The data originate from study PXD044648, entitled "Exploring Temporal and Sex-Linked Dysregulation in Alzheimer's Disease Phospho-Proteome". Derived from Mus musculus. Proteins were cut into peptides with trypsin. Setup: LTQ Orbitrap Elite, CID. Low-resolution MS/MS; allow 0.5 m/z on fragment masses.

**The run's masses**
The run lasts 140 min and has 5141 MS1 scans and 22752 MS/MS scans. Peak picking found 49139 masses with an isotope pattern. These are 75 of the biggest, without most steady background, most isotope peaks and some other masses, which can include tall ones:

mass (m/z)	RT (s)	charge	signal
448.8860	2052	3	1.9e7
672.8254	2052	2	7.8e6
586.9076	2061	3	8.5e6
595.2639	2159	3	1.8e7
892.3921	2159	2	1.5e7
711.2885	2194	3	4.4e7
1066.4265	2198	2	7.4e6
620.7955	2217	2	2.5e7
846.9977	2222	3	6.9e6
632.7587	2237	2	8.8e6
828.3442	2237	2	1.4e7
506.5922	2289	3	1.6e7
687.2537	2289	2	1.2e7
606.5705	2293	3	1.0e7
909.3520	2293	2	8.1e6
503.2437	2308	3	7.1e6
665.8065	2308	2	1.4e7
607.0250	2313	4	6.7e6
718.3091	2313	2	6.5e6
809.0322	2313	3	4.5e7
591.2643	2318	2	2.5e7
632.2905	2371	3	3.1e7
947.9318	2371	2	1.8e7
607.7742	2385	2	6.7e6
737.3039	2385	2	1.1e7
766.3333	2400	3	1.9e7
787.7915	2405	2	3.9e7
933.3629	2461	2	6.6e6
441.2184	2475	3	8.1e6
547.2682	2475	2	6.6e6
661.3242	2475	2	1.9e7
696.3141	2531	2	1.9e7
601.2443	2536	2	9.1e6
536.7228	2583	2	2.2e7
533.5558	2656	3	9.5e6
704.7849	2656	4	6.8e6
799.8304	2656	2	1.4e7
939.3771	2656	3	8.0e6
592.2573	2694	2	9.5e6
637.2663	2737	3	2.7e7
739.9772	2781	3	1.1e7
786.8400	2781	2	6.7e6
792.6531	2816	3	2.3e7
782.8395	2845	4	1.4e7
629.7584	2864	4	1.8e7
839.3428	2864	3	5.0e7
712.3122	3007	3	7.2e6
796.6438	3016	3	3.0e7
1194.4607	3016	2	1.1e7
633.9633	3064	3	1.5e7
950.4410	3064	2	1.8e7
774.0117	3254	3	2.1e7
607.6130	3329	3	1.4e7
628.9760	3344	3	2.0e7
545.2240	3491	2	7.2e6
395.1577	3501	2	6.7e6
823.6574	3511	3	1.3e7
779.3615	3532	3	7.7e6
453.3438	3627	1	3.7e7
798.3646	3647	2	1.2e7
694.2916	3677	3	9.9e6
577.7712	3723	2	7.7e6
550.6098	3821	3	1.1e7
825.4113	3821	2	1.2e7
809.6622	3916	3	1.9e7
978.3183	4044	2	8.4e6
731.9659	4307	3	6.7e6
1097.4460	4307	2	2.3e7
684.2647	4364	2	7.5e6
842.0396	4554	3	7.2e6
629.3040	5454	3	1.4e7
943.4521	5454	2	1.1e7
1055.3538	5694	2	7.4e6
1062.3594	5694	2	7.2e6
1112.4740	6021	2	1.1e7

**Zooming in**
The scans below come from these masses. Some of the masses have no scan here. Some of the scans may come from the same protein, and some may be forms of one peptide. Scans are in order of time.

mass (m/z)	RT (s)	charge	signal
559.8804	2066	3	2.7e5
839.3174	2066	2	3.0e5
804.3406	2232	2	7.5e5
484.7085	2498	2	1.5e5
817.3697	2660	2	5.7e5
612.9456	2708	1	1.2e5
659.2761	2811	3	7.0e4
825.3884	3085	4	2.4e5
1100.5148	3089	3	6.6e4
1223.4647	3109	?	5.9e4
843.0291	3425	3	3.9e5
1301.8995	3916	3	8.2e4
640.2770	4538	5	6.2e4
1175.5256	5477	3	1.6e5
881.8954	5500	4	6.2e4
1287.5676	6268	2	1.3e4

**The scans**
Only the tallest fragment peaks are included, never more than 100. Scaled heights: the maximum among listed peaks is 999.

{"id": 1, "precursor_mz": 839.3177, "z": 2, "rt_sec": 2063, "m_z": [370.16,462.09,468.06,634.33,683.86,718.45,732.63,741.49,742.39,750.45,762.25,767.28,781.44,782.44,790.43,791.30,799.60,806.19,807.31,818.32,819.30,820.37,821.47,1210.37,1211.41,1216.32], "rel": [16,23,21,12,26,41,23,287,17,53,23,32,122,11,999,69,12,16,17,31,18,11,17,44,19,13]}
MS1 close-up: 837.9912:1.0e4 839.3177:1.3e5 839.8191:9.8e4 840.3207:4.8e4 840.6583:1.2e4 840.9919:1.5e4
Top candidate: SGS(ph)RPQS(ph)PSGDAESR
How sure: 75%
Runners-up: S(ph)GSRPQS(ph)PSGDAESR (prob. 10%)
The fragments leave the site open.
Peak assignments (first sequence):
370.16  b4-H3PO4+
462.09  y4+
468.06  b4+
683.86  y12++
718.45  y13-H3PO4++
762.25  b7-H3PO4+
767.28  y13++
790.43  precursor-H3PO4++
818.32  y8+
819.30  y8+ isotope
1210.37  y11+
1211.41  y11+ isotope
1216.32  b11+

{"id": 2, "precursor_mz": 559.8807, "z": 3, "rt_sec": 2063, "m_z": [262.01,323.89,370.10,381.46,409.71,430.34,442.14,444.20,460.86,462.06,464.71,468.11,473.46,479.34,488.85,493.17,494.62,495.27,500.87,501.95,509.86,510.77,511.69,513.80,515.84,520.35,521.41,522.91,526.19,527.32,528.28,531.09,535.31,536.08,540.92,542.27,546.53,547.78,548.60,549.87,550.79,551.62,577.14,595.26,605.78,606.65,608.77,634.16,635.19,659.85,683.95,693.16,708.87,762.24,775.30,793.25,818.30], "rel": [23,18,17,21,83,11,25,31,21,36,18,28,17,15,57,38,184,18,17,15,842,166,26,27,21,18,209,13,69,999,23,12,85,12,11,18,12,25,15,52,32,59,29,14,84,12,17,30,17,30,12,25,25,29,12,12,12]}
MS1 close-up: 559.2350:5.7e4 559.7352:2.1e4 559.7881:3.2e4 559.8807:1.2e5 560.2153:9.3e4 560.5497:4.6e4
Top candidate: S(ph)GSRPQS(ph)PSGDAESR
How sure: 65%
Runners-up: SGS(ph)RPQS(ph)PSGDAESR (prob. 30%)
The fragments leave the site open.
Peak assignments (first sequence):
262.01  y2+
381.46  b7-H3PO4++
409.71  y8++
462.06  y4+
468.11  b4+
493.17  y9++
527.32  precursor-H3PO4+++
577.14  y5+
605.78  y11++
634.16  y6+
659.85  b13-H3PO4++
693.16  b6+
708.87  b13++
762.24  b7-H3PO4+

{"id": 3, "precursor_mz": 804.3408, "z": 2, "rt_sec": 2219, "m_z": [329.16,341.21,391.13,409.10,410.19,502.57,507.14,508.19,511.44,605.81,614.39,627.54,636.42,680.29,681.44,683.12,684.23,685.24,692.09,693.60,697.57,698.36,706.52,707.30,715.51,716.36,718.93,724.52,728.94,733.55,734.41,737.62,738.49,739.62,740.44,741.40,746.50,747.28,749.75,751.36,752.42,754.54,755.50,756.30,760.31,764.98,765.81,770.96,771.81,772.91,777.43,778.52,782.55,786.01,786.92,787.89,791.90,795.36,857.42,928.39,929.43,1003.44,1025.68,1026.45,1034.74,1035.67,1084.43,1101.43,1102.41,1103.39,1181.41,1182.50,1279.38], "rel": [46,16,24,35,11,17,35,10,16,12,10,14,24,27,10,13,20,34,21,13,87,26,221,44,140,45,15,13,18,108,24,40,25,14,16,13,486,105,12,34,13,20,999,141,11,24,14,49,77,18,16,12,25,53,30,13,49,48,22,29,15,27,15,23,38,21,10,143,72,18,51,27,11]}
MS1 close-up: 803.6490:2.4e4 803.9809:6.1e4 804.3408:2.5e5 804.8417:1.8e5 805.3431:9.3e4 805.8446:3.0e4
Top candidate: THTS(ph)PPRAPSS(ph)PGR
How sure: 75%
Runners-up: THT(ph)SPPRAPSS(ph)PGR (prob. 10%); THTS(ph)PPRAPS(ph)SPGR (prob. 10%)
The fragments leave the site open.
Peak assignments (first sequence):
329.16  y3+
409.10  b4-H3PO4+
410.19  b4-H3PO4+ isotope
507.14  b4+
508.19  b4+ isotope
636.42  y12-H3PO4++
680.29  y6+
681.44  y6+ isotope
685.24  y12++
751.36  y7+
752.42  y7+ isotope
755.50  precursor-H3PO4++
795.36  precursor-H2O++
857.42  b7+
928.39  b8+
929.43  b8+ isotope
1003.44  y10-H3PO4+
1101.43  y10+
1102.41  y10+ isotope
1181.41  b11-H3PO4+
1182.50  b11-H3PO4+ isotope

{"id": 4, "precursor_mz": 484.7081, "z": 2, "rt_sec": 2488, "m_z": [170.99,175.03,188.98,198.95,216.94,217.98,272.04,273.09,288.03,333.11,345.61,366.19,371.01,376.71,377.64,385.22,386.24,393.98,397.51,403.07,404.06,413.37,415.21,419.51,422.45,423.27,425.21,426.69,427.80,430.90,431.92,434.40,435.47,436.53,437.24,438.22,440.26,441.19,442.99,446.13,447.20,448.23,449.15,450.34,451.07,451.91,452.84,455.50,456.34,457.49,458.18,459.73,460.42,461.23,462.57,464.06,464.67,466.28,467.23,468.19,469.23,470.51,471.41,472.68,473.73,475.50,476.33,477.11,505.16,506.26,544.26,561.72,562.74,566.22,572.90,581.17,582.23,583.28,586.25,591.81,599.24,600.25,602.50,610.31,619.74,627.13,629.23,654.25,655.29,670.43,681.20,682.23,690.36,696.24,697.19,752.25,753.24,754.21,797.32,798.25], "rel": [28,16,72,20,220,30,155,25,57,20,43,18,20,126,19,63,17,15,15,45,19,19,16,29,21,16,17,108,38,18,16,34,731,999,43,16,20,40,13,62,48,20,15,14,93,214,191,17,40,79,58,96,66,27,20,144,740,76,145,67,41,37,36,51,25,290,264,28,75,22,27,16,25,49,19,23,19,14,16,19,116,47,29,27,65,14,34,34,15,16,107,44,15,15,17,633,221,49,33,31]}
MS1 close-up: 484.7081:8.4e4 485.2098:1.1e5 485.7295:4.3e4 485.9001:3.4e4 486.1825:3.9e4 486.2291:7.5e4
Top candidate: SEADT(ph)LPR
How sure: 99%
Runners-up: none close
Peak assignments:
188.98  a2+
216.94  b2+
272.04  y2+
288.03  b3+
376.71  y6++
385.22  y3+
386.24  y3+ isotope
403.07  b4+
435.47  precursor-H3PO4++
475.50  precursor-H2O++
599.24  b6-H3PO4+
600.25  b6-H3PO4+ isotope
654.25  y6-H3PO4+
655.29  y6-H3PO4+ isotope
681.20  y5+
682.23  y5+ isotope
696.24  b7-H3PO4+
752.25  y6+
753.24  y6+ isotope

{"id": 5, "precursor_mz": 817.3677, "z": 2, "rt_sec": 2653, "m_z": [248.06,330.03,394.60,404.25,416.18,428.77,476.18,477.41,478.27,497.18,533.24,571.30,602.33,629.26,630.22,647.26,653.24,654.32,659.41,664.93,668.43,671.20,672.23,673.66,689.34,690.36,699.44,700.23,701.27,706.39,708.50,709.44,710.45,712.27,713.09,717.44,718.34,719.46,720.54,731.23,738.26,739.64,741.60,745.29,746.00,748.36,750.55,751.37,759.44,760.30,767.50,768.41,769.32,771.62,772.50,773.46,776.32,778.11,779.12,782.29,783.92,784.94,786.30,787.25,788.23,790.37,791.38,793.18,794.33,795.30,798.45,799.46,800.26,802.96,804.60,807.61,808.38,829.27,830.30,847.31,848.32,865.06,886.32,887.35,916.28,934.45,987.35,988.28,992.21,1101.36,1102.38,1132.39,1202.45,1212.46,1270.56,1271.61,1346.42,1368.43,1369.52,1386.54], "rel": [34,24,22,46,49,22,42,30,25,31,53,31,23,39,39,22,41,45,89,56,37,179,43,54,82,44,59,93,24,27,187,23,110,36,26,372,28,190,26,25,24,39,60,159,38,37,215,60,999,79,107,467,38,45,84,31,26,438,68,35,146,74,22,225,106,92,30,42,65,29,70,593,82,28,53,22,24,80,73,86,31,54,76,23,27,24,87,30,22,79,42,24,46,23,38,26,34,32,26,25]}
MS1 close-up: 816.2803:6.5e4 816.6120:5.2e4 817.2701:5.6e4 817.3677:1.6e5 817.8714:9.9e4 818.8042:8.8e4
Top candidate: SLSGSTNTVSS(ph)EGVTK
How sure: 98%
Runners-up: none close
Peak assignments:
248.06  y2+
602.33  y6-H3PO4+
629.26  b7-H2O+
630.22  b7-NH3+
647.26  b7+
689.34  y7-H3PO4+
690.36  y7-H3PO4+ isotope
700.23  y6+
701.27  y6+ isotope
708.50  y14-H2O++
717.44  y14++
731.23  b8-NH3+
748.36  b8+
768.41  precursor-H3PO4++
787.25  y7+
788.23  y7+ isotope
829.27  b9-H2O+
847.31  b9+
848.32  b9+ isotope
886.32  y8+
887.35  y8+ isotope
916.28  b10-H2O+
934.45  b10+
987.35  y9+
988.28  y9+ isotope
1132.39  b12-H3PO4+
1212.46  b12-H2O+
1346.42  y13+
1368.43  b14-H2O+
1386.54  b14+

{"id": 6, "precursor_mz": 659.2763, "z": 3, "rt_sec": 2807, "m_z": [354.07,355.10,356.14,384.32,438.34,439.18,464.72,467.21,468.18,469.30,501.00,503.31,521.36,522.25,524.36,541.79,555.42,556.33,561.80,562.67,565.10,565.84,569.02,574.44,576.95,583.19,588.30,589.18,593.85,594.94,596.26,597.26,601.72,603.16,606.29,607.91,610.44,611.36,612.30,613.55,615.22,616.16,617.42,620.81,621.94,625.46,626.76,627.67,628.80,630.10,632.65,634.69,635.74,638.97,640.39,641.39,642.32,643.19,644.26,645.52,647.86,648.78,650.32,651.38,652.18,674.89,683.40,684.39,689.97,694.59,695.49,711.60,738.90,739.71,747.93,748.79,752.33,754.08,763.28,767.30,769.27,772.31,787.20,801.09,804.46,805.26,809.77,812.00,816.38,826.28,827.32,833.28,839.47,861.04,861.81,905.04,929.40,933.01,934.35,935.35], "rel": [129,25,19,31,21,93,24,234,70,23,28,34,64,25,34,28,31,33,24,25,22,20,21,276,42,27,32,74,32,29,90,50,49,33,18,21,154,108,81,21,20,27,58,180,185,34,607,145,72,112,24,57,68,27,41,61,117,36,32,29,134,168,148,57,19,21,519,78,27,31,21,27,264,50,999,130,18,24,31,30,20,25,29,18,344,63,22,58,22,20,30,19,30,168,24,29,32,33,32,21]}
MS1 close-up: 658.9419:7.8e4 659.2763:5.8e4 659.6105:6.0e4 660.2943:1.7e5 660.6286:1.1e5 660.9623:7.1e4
Top candidate: unidentified

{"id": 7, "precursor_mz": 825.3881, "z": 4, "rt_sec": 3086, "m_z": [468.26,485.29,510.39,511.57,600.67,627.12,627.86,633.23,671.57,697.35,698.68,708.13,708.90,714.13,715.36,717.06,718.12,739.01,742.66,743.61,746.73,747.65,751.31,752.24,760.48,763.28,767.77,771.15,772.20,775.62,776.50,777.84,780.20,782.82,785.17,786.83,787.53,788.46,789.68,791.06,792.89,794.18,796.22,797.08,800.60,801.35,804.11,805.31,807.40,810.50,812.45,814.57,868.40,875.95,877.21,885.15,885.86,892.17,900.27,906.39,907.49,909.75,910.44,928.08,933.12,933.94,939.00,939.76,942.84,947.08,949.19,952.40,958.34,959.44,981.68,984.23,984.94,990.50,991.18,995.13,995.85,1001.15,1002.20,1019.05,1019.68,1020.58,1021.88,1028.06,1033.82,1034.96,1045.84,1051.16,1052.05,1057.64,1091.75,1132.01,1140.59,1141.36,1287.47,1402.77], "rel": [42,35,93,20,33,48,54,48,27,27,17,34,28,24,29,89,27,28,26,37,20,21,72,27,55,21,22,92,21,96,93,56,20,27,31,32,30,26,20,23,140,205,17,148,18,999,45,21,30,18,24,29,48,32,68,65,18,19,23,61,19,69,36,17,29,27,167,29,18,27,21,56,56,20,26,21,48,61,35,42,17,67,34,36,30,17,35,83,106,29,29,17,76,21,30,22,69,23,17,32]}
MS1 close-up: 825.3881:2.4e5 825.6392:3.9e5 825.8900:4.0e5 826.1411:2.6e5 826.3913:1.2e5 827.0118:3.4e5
Top candidate: SLENETLNKEEDC(cam)HS(ph)PTSKPPKPDQPLK
How sure: 80%
Runners-up: none close
Peak assignments:
485.29  y4+
510.39  y9++
697.35  y6+
717.06  y13++
794.18  y20-H2O+++
801.35  precursor-H3PO4++++
939.00  b24+++
1019.68  y9+
1020.58  y9+ isotope
1033.82  y26+++
1402.77  b12+

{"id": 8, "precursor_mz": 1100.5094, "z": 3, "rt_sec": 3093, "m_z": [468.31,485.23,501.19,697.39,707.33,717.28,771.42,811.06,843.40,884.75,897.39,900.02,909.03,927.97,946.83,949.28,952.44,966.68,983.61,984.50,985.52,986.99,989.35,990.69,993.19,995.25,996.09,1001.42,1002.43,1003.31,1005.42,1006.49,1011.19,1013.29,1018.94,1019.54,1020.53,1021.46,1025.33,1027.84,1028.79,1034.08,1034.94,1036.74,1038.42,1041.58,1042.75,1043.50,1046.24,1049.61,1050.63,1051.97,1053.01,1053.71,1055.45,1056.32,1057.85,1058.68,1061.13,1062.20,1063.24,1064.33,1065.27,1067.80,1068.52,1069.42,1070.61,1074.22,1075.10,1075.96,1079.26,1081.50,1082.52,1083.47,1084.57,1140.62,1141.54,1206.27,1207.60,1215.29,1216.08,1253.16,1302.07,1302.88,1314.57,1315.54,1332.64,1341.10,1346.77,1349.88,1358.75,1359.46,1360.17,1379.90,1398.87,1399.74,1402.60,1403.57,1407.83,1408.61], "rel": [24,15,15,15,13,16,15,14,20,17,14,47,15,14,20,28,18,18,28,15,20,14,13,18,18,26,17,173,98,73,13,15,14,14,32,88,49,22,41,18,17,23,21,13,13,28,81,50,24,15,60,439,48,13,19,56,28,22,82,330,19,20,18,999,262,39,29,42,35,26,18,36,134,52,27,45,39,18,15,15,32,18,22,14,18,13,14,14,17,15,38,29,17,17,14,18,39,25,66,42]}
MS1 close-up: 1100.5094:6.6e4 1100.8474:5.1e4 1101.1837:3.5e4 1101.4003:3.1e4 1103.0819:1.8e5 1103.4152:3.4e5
Top candidate: SLEN(deam)ETLNKEEDC(cam)HSPTS(ph)KPPKPDQPLK
How sure: 25%
Runners-up: SLENETLNKEEDC(cam)HS(ph)PTSKPPKPDQPLK selected as M+1 (prob. 15%); SLENETLN(deam)KEEDC(cam)HSPTS(ph)KPPKPDQPLK (prob. 10%)
Peak assignments (first sequence):
468.31  y4-NH3+
900.02  y16-H3PO4++
1001.42  y26-H3PO4+++ or y9-H2O+
1019.54  y9+
1020.53  y9+ isotope
1051.97  b27+++
1062.20  y18-H2O++
1067.80  precursor-H3PO4+++
1140.62  b20-H3PO4++
1359.46  b24-H3PO4++

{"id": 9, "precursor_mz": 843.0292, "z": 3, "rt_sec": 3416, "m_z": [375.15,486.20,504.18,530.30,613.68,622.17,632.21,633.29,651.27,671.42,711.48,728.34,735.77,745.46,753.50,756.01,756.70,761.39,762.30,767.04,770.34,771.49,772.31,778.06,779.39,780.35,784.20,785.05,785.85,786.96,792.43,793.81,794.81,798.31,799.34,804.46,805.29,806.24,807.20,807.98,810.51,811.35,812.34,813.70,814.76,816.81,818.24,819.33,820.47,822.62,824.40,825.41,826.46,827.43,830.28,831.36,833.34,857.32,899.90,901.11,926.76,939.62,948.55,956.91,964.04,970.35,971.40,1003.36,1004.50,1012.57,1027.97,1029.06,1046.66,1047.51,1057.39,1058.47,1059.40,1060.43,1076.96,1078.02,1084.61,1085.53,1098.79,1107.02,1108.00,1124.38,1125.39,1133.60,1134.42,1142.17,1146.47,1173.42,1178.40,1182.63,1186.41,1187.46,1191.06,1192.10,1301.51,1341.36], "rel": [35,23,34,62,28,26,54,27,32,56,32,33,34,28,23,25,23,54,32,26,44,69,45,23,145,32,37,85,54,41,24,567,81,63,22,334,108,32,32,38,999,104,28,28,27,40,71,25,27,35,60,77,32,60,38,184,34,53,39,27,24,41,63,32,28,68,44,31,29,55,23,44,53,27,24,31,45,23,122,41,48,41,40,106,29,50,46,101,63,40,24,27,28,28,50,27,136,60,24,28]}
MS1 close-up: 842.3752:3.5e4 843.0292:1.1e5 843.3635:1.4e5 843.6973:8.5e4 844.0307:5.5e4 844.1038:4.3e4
Top candidate: GDAAGDKLELSEDS(ph)PNSEQELDK
How sure: 98%
Runners-up: none close
Peak assignments:
375.15  y3+
504.18  y4+
728.34  b8+
761.39  y6+
762.30  y6+ isotope
779.39  y13++
810.51  precursor-H3PO4+++
831.36  y7-NH3+ or b16-H2O++
857.32  b9+
1027.97  b20-H3PO4++
1059.40  y9+
1060.43  y9+ isotope
1076.96  b20++
1084.61  b21-H3PO4++
1107.02  y19++
1133.60  b21++ or y20-H2O++
1142.17  b22-H3PO4++
1191.06  b22++
1301.51  b13+

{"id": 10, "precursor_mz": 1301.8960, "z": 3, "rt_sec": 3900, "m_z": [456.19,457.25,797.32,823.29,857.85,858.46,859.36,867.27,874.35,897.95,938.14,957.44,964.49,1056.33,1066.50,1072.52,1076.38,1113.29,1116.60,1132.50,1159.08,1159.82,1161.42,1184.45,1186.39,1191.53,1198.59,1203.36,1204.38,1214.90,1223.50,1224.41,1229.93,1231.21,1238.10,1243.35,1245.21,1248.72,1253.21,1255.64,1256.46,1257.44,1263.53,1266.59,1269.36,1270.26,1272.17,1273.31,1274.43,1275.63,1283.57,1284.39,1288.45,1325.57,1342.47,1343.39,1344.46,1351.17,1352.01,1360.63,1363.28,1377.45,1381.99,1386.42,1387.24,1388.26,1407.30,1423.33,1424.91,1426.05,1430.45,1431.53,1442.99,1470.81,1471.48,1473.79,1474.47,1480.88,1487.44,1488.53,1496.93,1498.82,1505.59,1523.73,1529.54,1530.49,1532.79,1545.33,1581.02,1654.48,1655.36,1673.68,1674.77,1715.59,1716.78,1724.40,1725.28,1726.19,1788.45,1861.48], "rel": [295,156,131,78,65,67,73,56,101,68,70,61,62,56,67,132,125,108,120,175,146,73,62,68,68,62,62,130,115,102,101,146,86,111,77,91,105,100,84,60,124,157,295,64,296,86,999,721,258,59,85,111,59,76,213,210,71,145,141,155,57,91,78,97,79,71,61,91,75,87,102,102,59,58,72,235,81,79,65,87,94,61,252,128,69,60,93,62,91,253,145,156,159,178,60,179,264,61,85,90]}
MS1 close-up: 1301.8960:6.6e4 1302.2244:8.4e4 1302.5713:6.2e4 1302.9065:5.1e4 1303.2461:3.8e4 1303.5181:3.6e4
Top candidate: VVETQWDVSSAASPESPEEC(cam)ARPEEPAS(ph)PEDPPSR selected as M+1
How sure: 85%
Runners-up: VVETQWDVSSAASPES(ph)PEEC(cam)ARPEEPASPEDPPSR selected as M+1 (prob. 15%)
The fragments leave the site open.
Peak assignments (first sequence):
456.19  y4+
797.32  y7+
857.85  y15++
858.46  b7+
957.44  b8+
1066.50  y19-H3PO4++
1132.50  y10+
1159.08  y20++ or y31+++
1184.45  b11-H2O+
1223.50  y21++
1257.44  b23++
1266.59  y23-H3PO4++
1272.17  y22++
1351.17  y24++
1360.63  b13+
1386.42  y25++ or b25++
1426.05  b26-NH3++ or b26-H2O++
1430.45  y26++
1473.79  y27++
1487.44  y13+
1581.02  y29++
1673.68  b16+ or y30++
1724.40  b31++
1788.45  y32++

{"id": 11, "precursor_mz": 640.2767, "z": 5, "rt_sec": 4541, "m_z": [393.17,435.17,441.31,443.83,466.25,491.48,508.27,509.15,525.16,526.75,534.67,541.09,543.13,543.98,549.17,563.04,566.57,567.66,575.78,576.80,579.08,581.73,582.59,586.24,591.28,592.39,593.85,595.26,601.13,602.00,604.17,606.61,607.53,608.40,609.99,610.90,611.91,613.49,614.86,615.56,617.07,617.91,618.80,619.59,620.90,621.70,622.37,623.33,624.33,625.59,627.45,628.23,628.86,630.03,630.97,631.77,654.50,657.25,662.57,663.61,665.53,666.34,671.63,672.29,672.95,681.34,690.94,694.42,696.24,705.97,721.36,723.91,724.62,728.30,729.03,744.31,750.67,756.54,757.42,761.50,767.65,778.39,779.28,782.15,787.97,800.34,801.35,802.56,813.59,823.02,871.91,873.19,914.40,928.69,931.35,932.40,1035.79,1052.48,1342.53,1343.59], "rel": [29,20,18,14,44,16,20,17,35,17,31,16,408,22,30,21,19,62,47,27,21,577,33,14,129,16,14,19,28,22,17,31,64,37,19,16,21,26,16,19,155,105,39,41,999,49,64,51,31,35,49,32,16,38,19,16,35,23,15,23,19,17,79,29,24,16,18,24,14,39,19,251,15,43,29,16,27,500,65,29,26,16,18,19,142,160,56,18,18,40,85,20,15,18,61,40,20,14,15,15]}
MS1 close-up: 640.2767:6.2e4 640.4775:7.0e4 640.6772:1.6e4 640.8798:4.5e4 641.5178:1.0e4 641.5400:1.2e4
Top candidate: VDIITEEMPENALPS(ph)DEDDKDPNDPYR
How sure: 80%
Runners-up: VDIITEEMPENALPSDEDDKDPNDPY(ph)R (prob. 5%)
The fragments leave the site open.
Peak assignments (first sequence):
435.17  y3+
581.73  y14+++
620.90  precursor-H3PO4^5
723.91  y18+++ or y19-H3PO4+++
756.54  y19+++
761.50  y6+
800.34  b7+
801.35  b7+ isotope
871.91  y14++
931.35  b8+
932.40  b8+ isotope

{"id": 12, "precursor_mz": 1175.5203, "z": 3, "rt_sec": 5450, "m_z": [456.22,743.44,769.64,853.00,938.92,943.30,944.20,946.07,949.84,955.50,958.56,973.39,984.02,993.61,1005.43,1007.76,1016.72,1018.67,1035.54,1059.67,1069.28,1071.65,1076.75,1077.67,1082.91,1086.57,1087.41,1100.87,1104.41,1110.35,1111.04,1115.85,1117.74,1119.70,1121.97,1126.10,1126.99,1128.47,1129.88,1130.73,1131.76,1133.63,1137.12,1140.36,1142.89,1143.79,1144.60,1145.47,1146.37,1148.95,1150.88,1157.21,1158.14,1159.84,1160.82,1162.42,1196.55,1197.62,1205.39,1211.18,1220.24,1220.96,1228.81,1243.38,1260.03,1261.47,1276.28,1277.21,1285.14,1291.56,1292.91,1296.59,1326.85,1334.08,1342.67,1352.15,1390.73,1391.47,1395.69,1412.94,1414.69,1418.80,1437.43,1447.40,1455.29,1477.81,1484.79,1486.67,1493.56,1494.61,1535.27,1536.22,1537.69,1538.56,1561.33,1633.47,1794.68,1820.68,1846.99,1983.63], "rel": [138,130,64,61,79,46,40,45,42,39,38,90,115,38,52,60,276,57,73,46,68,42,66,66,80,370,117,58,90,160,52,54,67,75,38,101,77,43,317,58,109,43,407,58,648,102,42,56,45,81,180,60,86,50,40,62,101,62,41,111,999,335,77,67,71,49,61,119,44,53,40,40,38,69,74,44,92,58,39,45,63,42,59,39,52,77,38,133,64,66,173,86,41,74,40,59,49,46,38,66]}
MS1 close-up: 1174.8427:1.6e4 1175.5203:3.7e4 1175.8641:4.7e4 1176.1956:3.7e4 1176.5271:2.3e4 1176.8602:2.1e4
Top candidate: LQC(cam)DVEDIIT(ph)PEPETS(ph)PPFPDLSSQLPPSR
How sure: 80%
Runners-up: none close
Peak assignments:
456.22  y4+
853.00  y15++
973.39  b8+
1016.72  y18++
1082.91  b18-H2O++ or b18-NH3++
1086.57  b9+
1087.41  b9+ isotope
1129.88  y20++
1142.89  precursor-H3PO4+++
1196.55  y11+
1197.62  y11+ isotope
1211.18  y21-H2O++
1220.24  y21++
1390.73  y24++
1395.69  b12-H3PO4+
1414.69  b24++
1455.29  y25++
1486.67  b26-H3PO4++
1493.56  b12+
1494.61  b12+ isotope
1535.27  b26++
1537.69  y14+
1820.68  b15+

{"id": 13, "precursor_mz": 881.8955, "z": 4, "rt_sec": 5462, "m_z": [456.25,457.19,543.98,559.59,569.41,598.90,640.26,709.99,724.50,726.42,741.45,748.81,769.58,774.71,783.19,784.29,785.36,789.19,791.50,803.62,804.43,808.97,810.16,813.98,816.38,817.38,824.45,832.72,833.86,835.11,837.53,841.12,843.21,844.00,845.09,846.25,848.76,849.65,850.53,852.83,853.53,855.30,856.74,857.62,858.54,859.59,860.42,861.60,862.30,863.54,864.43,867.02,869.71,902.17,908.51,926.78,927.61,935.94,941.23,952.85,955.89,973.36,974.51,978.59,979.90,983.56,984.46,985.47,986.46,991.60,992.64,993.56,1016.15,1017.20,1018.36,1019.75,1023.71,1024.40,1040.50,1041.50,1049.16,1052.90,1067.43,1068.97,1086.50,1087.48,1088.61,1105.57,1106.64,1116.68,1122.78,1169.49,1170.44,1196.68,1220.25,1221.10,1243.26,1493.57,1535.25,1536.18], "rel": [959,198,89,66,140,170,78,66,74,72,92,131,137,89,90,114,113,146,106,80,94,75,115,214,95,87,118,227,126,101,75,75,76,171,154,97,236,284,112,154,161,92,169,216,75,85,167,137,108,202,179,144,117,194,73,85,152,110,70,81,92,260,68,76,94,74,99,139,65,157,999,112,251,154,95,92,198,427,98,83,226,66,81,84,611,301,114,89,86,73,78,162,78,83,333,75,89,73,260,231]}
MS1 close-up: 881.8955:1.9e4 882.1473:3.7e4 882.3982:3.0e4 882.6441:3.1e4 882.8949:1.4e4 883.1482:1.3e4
Top candidate: LQC(cam)DVEDIIT(ph)PEPETS(ph)PPFPDLSSQLPPSR
How sure: 85%
Runners-up: none close
Peak assignments:
456.25  y4+
457.19  y4+ isotope
569.41  y5+
769.58  y14++
784.29  y7+
843.21  b7-NH3+
852.83  y15++
857.62  precursor-H3PO4++++
860.42  b7+
973.36  b8+
974.51  b8+ isotope
984.46  y9+
1086.50  b9+
1087.48  b9+ isotope
1169.49  b10-H3PO4+
1170.44  b10-H3PO4+ isotope
1196.68  y11+
1220.25  y21++
1493.57  b12+

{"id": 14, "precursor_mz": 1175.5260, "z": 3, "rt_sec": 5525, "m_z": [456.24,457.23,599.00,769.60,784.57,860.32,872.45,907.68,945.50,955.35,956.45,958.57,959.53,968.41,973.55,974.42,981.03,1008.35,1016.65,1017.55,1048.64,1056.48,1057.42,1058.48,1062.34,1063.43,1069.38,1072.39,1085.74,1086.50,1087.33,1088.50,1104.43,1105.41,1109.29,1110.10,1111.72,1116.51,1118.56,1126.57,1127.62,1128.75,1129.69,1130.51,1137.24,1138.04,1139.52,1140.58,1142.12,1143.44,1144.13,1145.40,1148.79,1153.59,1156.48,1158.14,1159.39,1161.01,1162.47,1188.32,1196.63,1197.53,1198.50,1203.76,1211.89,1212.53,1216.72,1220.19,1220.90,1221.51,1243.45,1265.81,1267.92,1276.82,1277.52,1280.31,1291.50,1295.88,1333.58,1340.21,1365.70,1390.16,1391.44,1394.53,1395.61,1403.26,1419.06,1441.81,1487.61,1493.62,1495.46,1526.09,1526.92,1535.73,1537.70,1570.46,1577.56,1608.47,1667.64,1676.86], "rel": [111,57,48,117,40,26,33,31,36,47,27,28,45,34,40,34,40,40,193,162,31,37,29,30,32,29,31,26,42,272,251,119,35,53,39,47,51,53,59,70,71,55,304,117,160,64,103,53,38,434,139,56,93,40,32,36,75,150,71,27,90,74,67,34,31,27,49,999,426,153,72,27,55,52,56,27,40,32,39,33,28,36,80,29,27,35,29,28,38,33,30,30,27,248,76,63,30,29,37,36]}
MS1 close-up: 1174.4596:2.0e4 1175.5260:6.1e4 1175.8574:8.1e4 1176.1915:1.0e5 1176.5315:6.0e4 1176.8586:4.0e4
The same neutral mass as scan 13, at another charge. Recurring here: that scan's b7+, b8+, b9+, b12+, y4+, y11+, y14++ and y21++.
Top candidate: LQC(cam)DVEDIIT(ph)PEPETS(ph)PPFPDLSSQLPPSR
How sure: 80%
Runners-up: LQC(cam)DVEDIIT(ph)PEPET(ph)SPPFPDLSSQLPPSR (prob. 10%)
The fragments leave the site open.
Peak assignments (first sequence):
456.24  y4+
769.60  y14++
860.32  b7+
973.55  b8+
1016.65  y18++
1086.50  b9+
1129.69  y20++
1196.63  y11+
1197.53  y11+ isotope
1220.19  y21++
1493.62  b12+
1537.70  y14+

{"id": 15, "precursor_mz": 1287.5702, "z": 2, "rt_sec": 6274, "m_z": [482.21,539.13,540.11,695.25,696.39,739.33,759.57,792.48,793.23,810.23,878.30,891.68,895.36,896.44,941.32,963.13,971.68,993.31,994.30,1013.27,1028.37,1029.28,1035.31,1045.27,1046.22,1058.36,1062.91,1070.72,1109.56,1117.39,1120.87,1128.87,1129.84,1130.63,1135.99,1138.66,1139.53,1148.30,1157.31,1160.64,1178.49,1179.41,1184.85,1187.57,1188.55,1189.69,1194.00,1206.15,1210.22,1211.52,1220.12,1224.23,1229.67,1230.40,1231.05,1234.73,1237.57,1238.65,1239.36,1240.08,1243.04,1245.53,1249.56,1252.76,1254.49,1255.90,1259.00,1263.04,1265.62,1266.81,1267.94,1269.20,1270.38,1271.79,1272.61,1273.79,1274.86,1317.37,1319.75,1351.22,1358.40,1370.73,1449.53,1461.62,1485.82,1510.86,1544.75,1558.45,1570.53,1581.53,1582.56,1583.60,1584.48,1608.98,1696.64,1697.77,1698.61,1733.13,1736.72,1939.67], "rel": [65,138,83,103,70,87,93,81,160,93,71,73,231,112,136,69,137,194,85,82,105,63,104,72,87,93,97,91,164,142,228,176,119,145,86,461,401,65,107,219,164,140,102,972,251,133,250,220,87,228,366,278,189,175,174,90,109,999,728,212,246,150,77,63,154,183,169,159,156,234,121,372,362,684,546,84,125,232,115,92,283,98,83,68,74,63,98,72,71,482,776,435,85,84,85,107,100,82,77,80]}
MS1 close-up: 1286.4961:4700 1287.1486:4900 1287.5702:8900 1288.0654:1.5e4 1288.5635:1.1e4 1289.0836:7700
Top candidate: S(ph)LPSNGELDPDVLESMASLGC(cam)FR
How sure: 50%
Runners-up: SLPS(ph)NGELDPDVLESMASLGC(cam)FR (prob. 40%)
The fragments leave the site open.
Peak assignments (first sequence):
482.21  y3+
539.13  y4+
739.33  y6+
792.48  y7-H2O+
810.23  y7+
878.30  b8+
895.36  b9-H3PO4+
896.44  b9-H3PO4+ isotope
941.32  y8+
993.31  b9+
994.30  b9+ isotope
1028.37  y9+
1029.28  y9+ isotope
1138.66  y21-H2O++
1157.31  y10+
1187.57  b11-H2O+
1188.55  b11-H2O+ isotope
1238.65  precursor-H3PO4++
1252.76  y11-H2O+
1319.75  b13-H3PO4+
1581.53  y14+
1696.64  y15+
1697.77  y15+ isotope
1736.72  a16+

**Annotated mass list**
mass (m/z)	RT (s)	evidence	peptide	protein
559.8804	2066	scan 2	S(ph)GSRPQS(ph)PSGDAESR (site uncertain)	Kbtbd11
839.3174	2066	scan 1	SGS(ph)RPQS(ph)PSGDAESR (site uncertain)	Kbtbd11
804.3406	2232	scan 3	THTS(ph)PPRAPSS(ph)PGR (site uncertain)	Hepacam
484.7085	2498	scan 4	SEADT(ph)LPR	Hepacam
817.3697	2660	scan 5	SLSGSTNTVSS(ph)EGVTK	Stxbp5l
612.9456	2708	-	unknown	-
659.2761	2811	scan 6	unknown	-
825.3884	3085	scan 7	SLENETLNKEEDC(cam)HS(ph)PTSKPPKPDQPLK (uncertain)	Eif4b, if the peptide is right
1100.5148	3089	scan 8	SLEN(deam)ETLNKEEDC(cam)HSPTS(ph)KPPKPDQPLK (only a guess)	Eif4b, if the peptide is right
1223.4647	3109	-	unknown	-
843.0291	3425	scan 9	GDAAGDKLELSEDS(ph)PNSEQELDK	Skt
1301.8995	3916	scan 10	VVETQWDVSSAASPESPEEC(cam)ARPEEPAS(ph)PEDPPSR selected as M+1 (site uncertain)	Kbtbd11
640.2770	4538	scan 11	VDIITEEMPENALPS(ph)DEDDKDPNDPYR (site uncertain)	Ap3d1
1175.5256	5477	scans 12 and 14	LQC(cam)DVEDIIT(ph)PEPETS(ph)PPFPDLSSQLPPSR (uncertain)	Stxbp5l, if the peptide is right
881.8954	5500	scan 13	LQC(cam)DVEDIIT(ph)PEPETS(ph)PPFPDLSSQLPPSR	Stxbp5l
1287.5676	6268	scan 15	S(ph)LPSNGELDPDVLESMASLGC(cam)FR (site uncertain)	Brsk1

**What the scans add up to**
- Scans 1, 2 and 10: 2 peptides of Kelch repeat and BTB domain-containing protein 11 (Kbtbd11, Q8BNW9). These scans cover residues 80-114 and 314-328 of its 633 residues.
- Scans 3 and 4: 2 peptides of Hepatic and glial cell adhesion molecule (Hepacam, Q640R3). These scans cover residues 293-300 and 376-389 of its 418 residues.
- Scans 5, 13 and 14: 2 peptides of Syntaxin-binding protein 5-like (Stxbp5l, Q5DQR4). These scans cover residues 558-603 of its 1185 residues. Scan 12 may belong here too.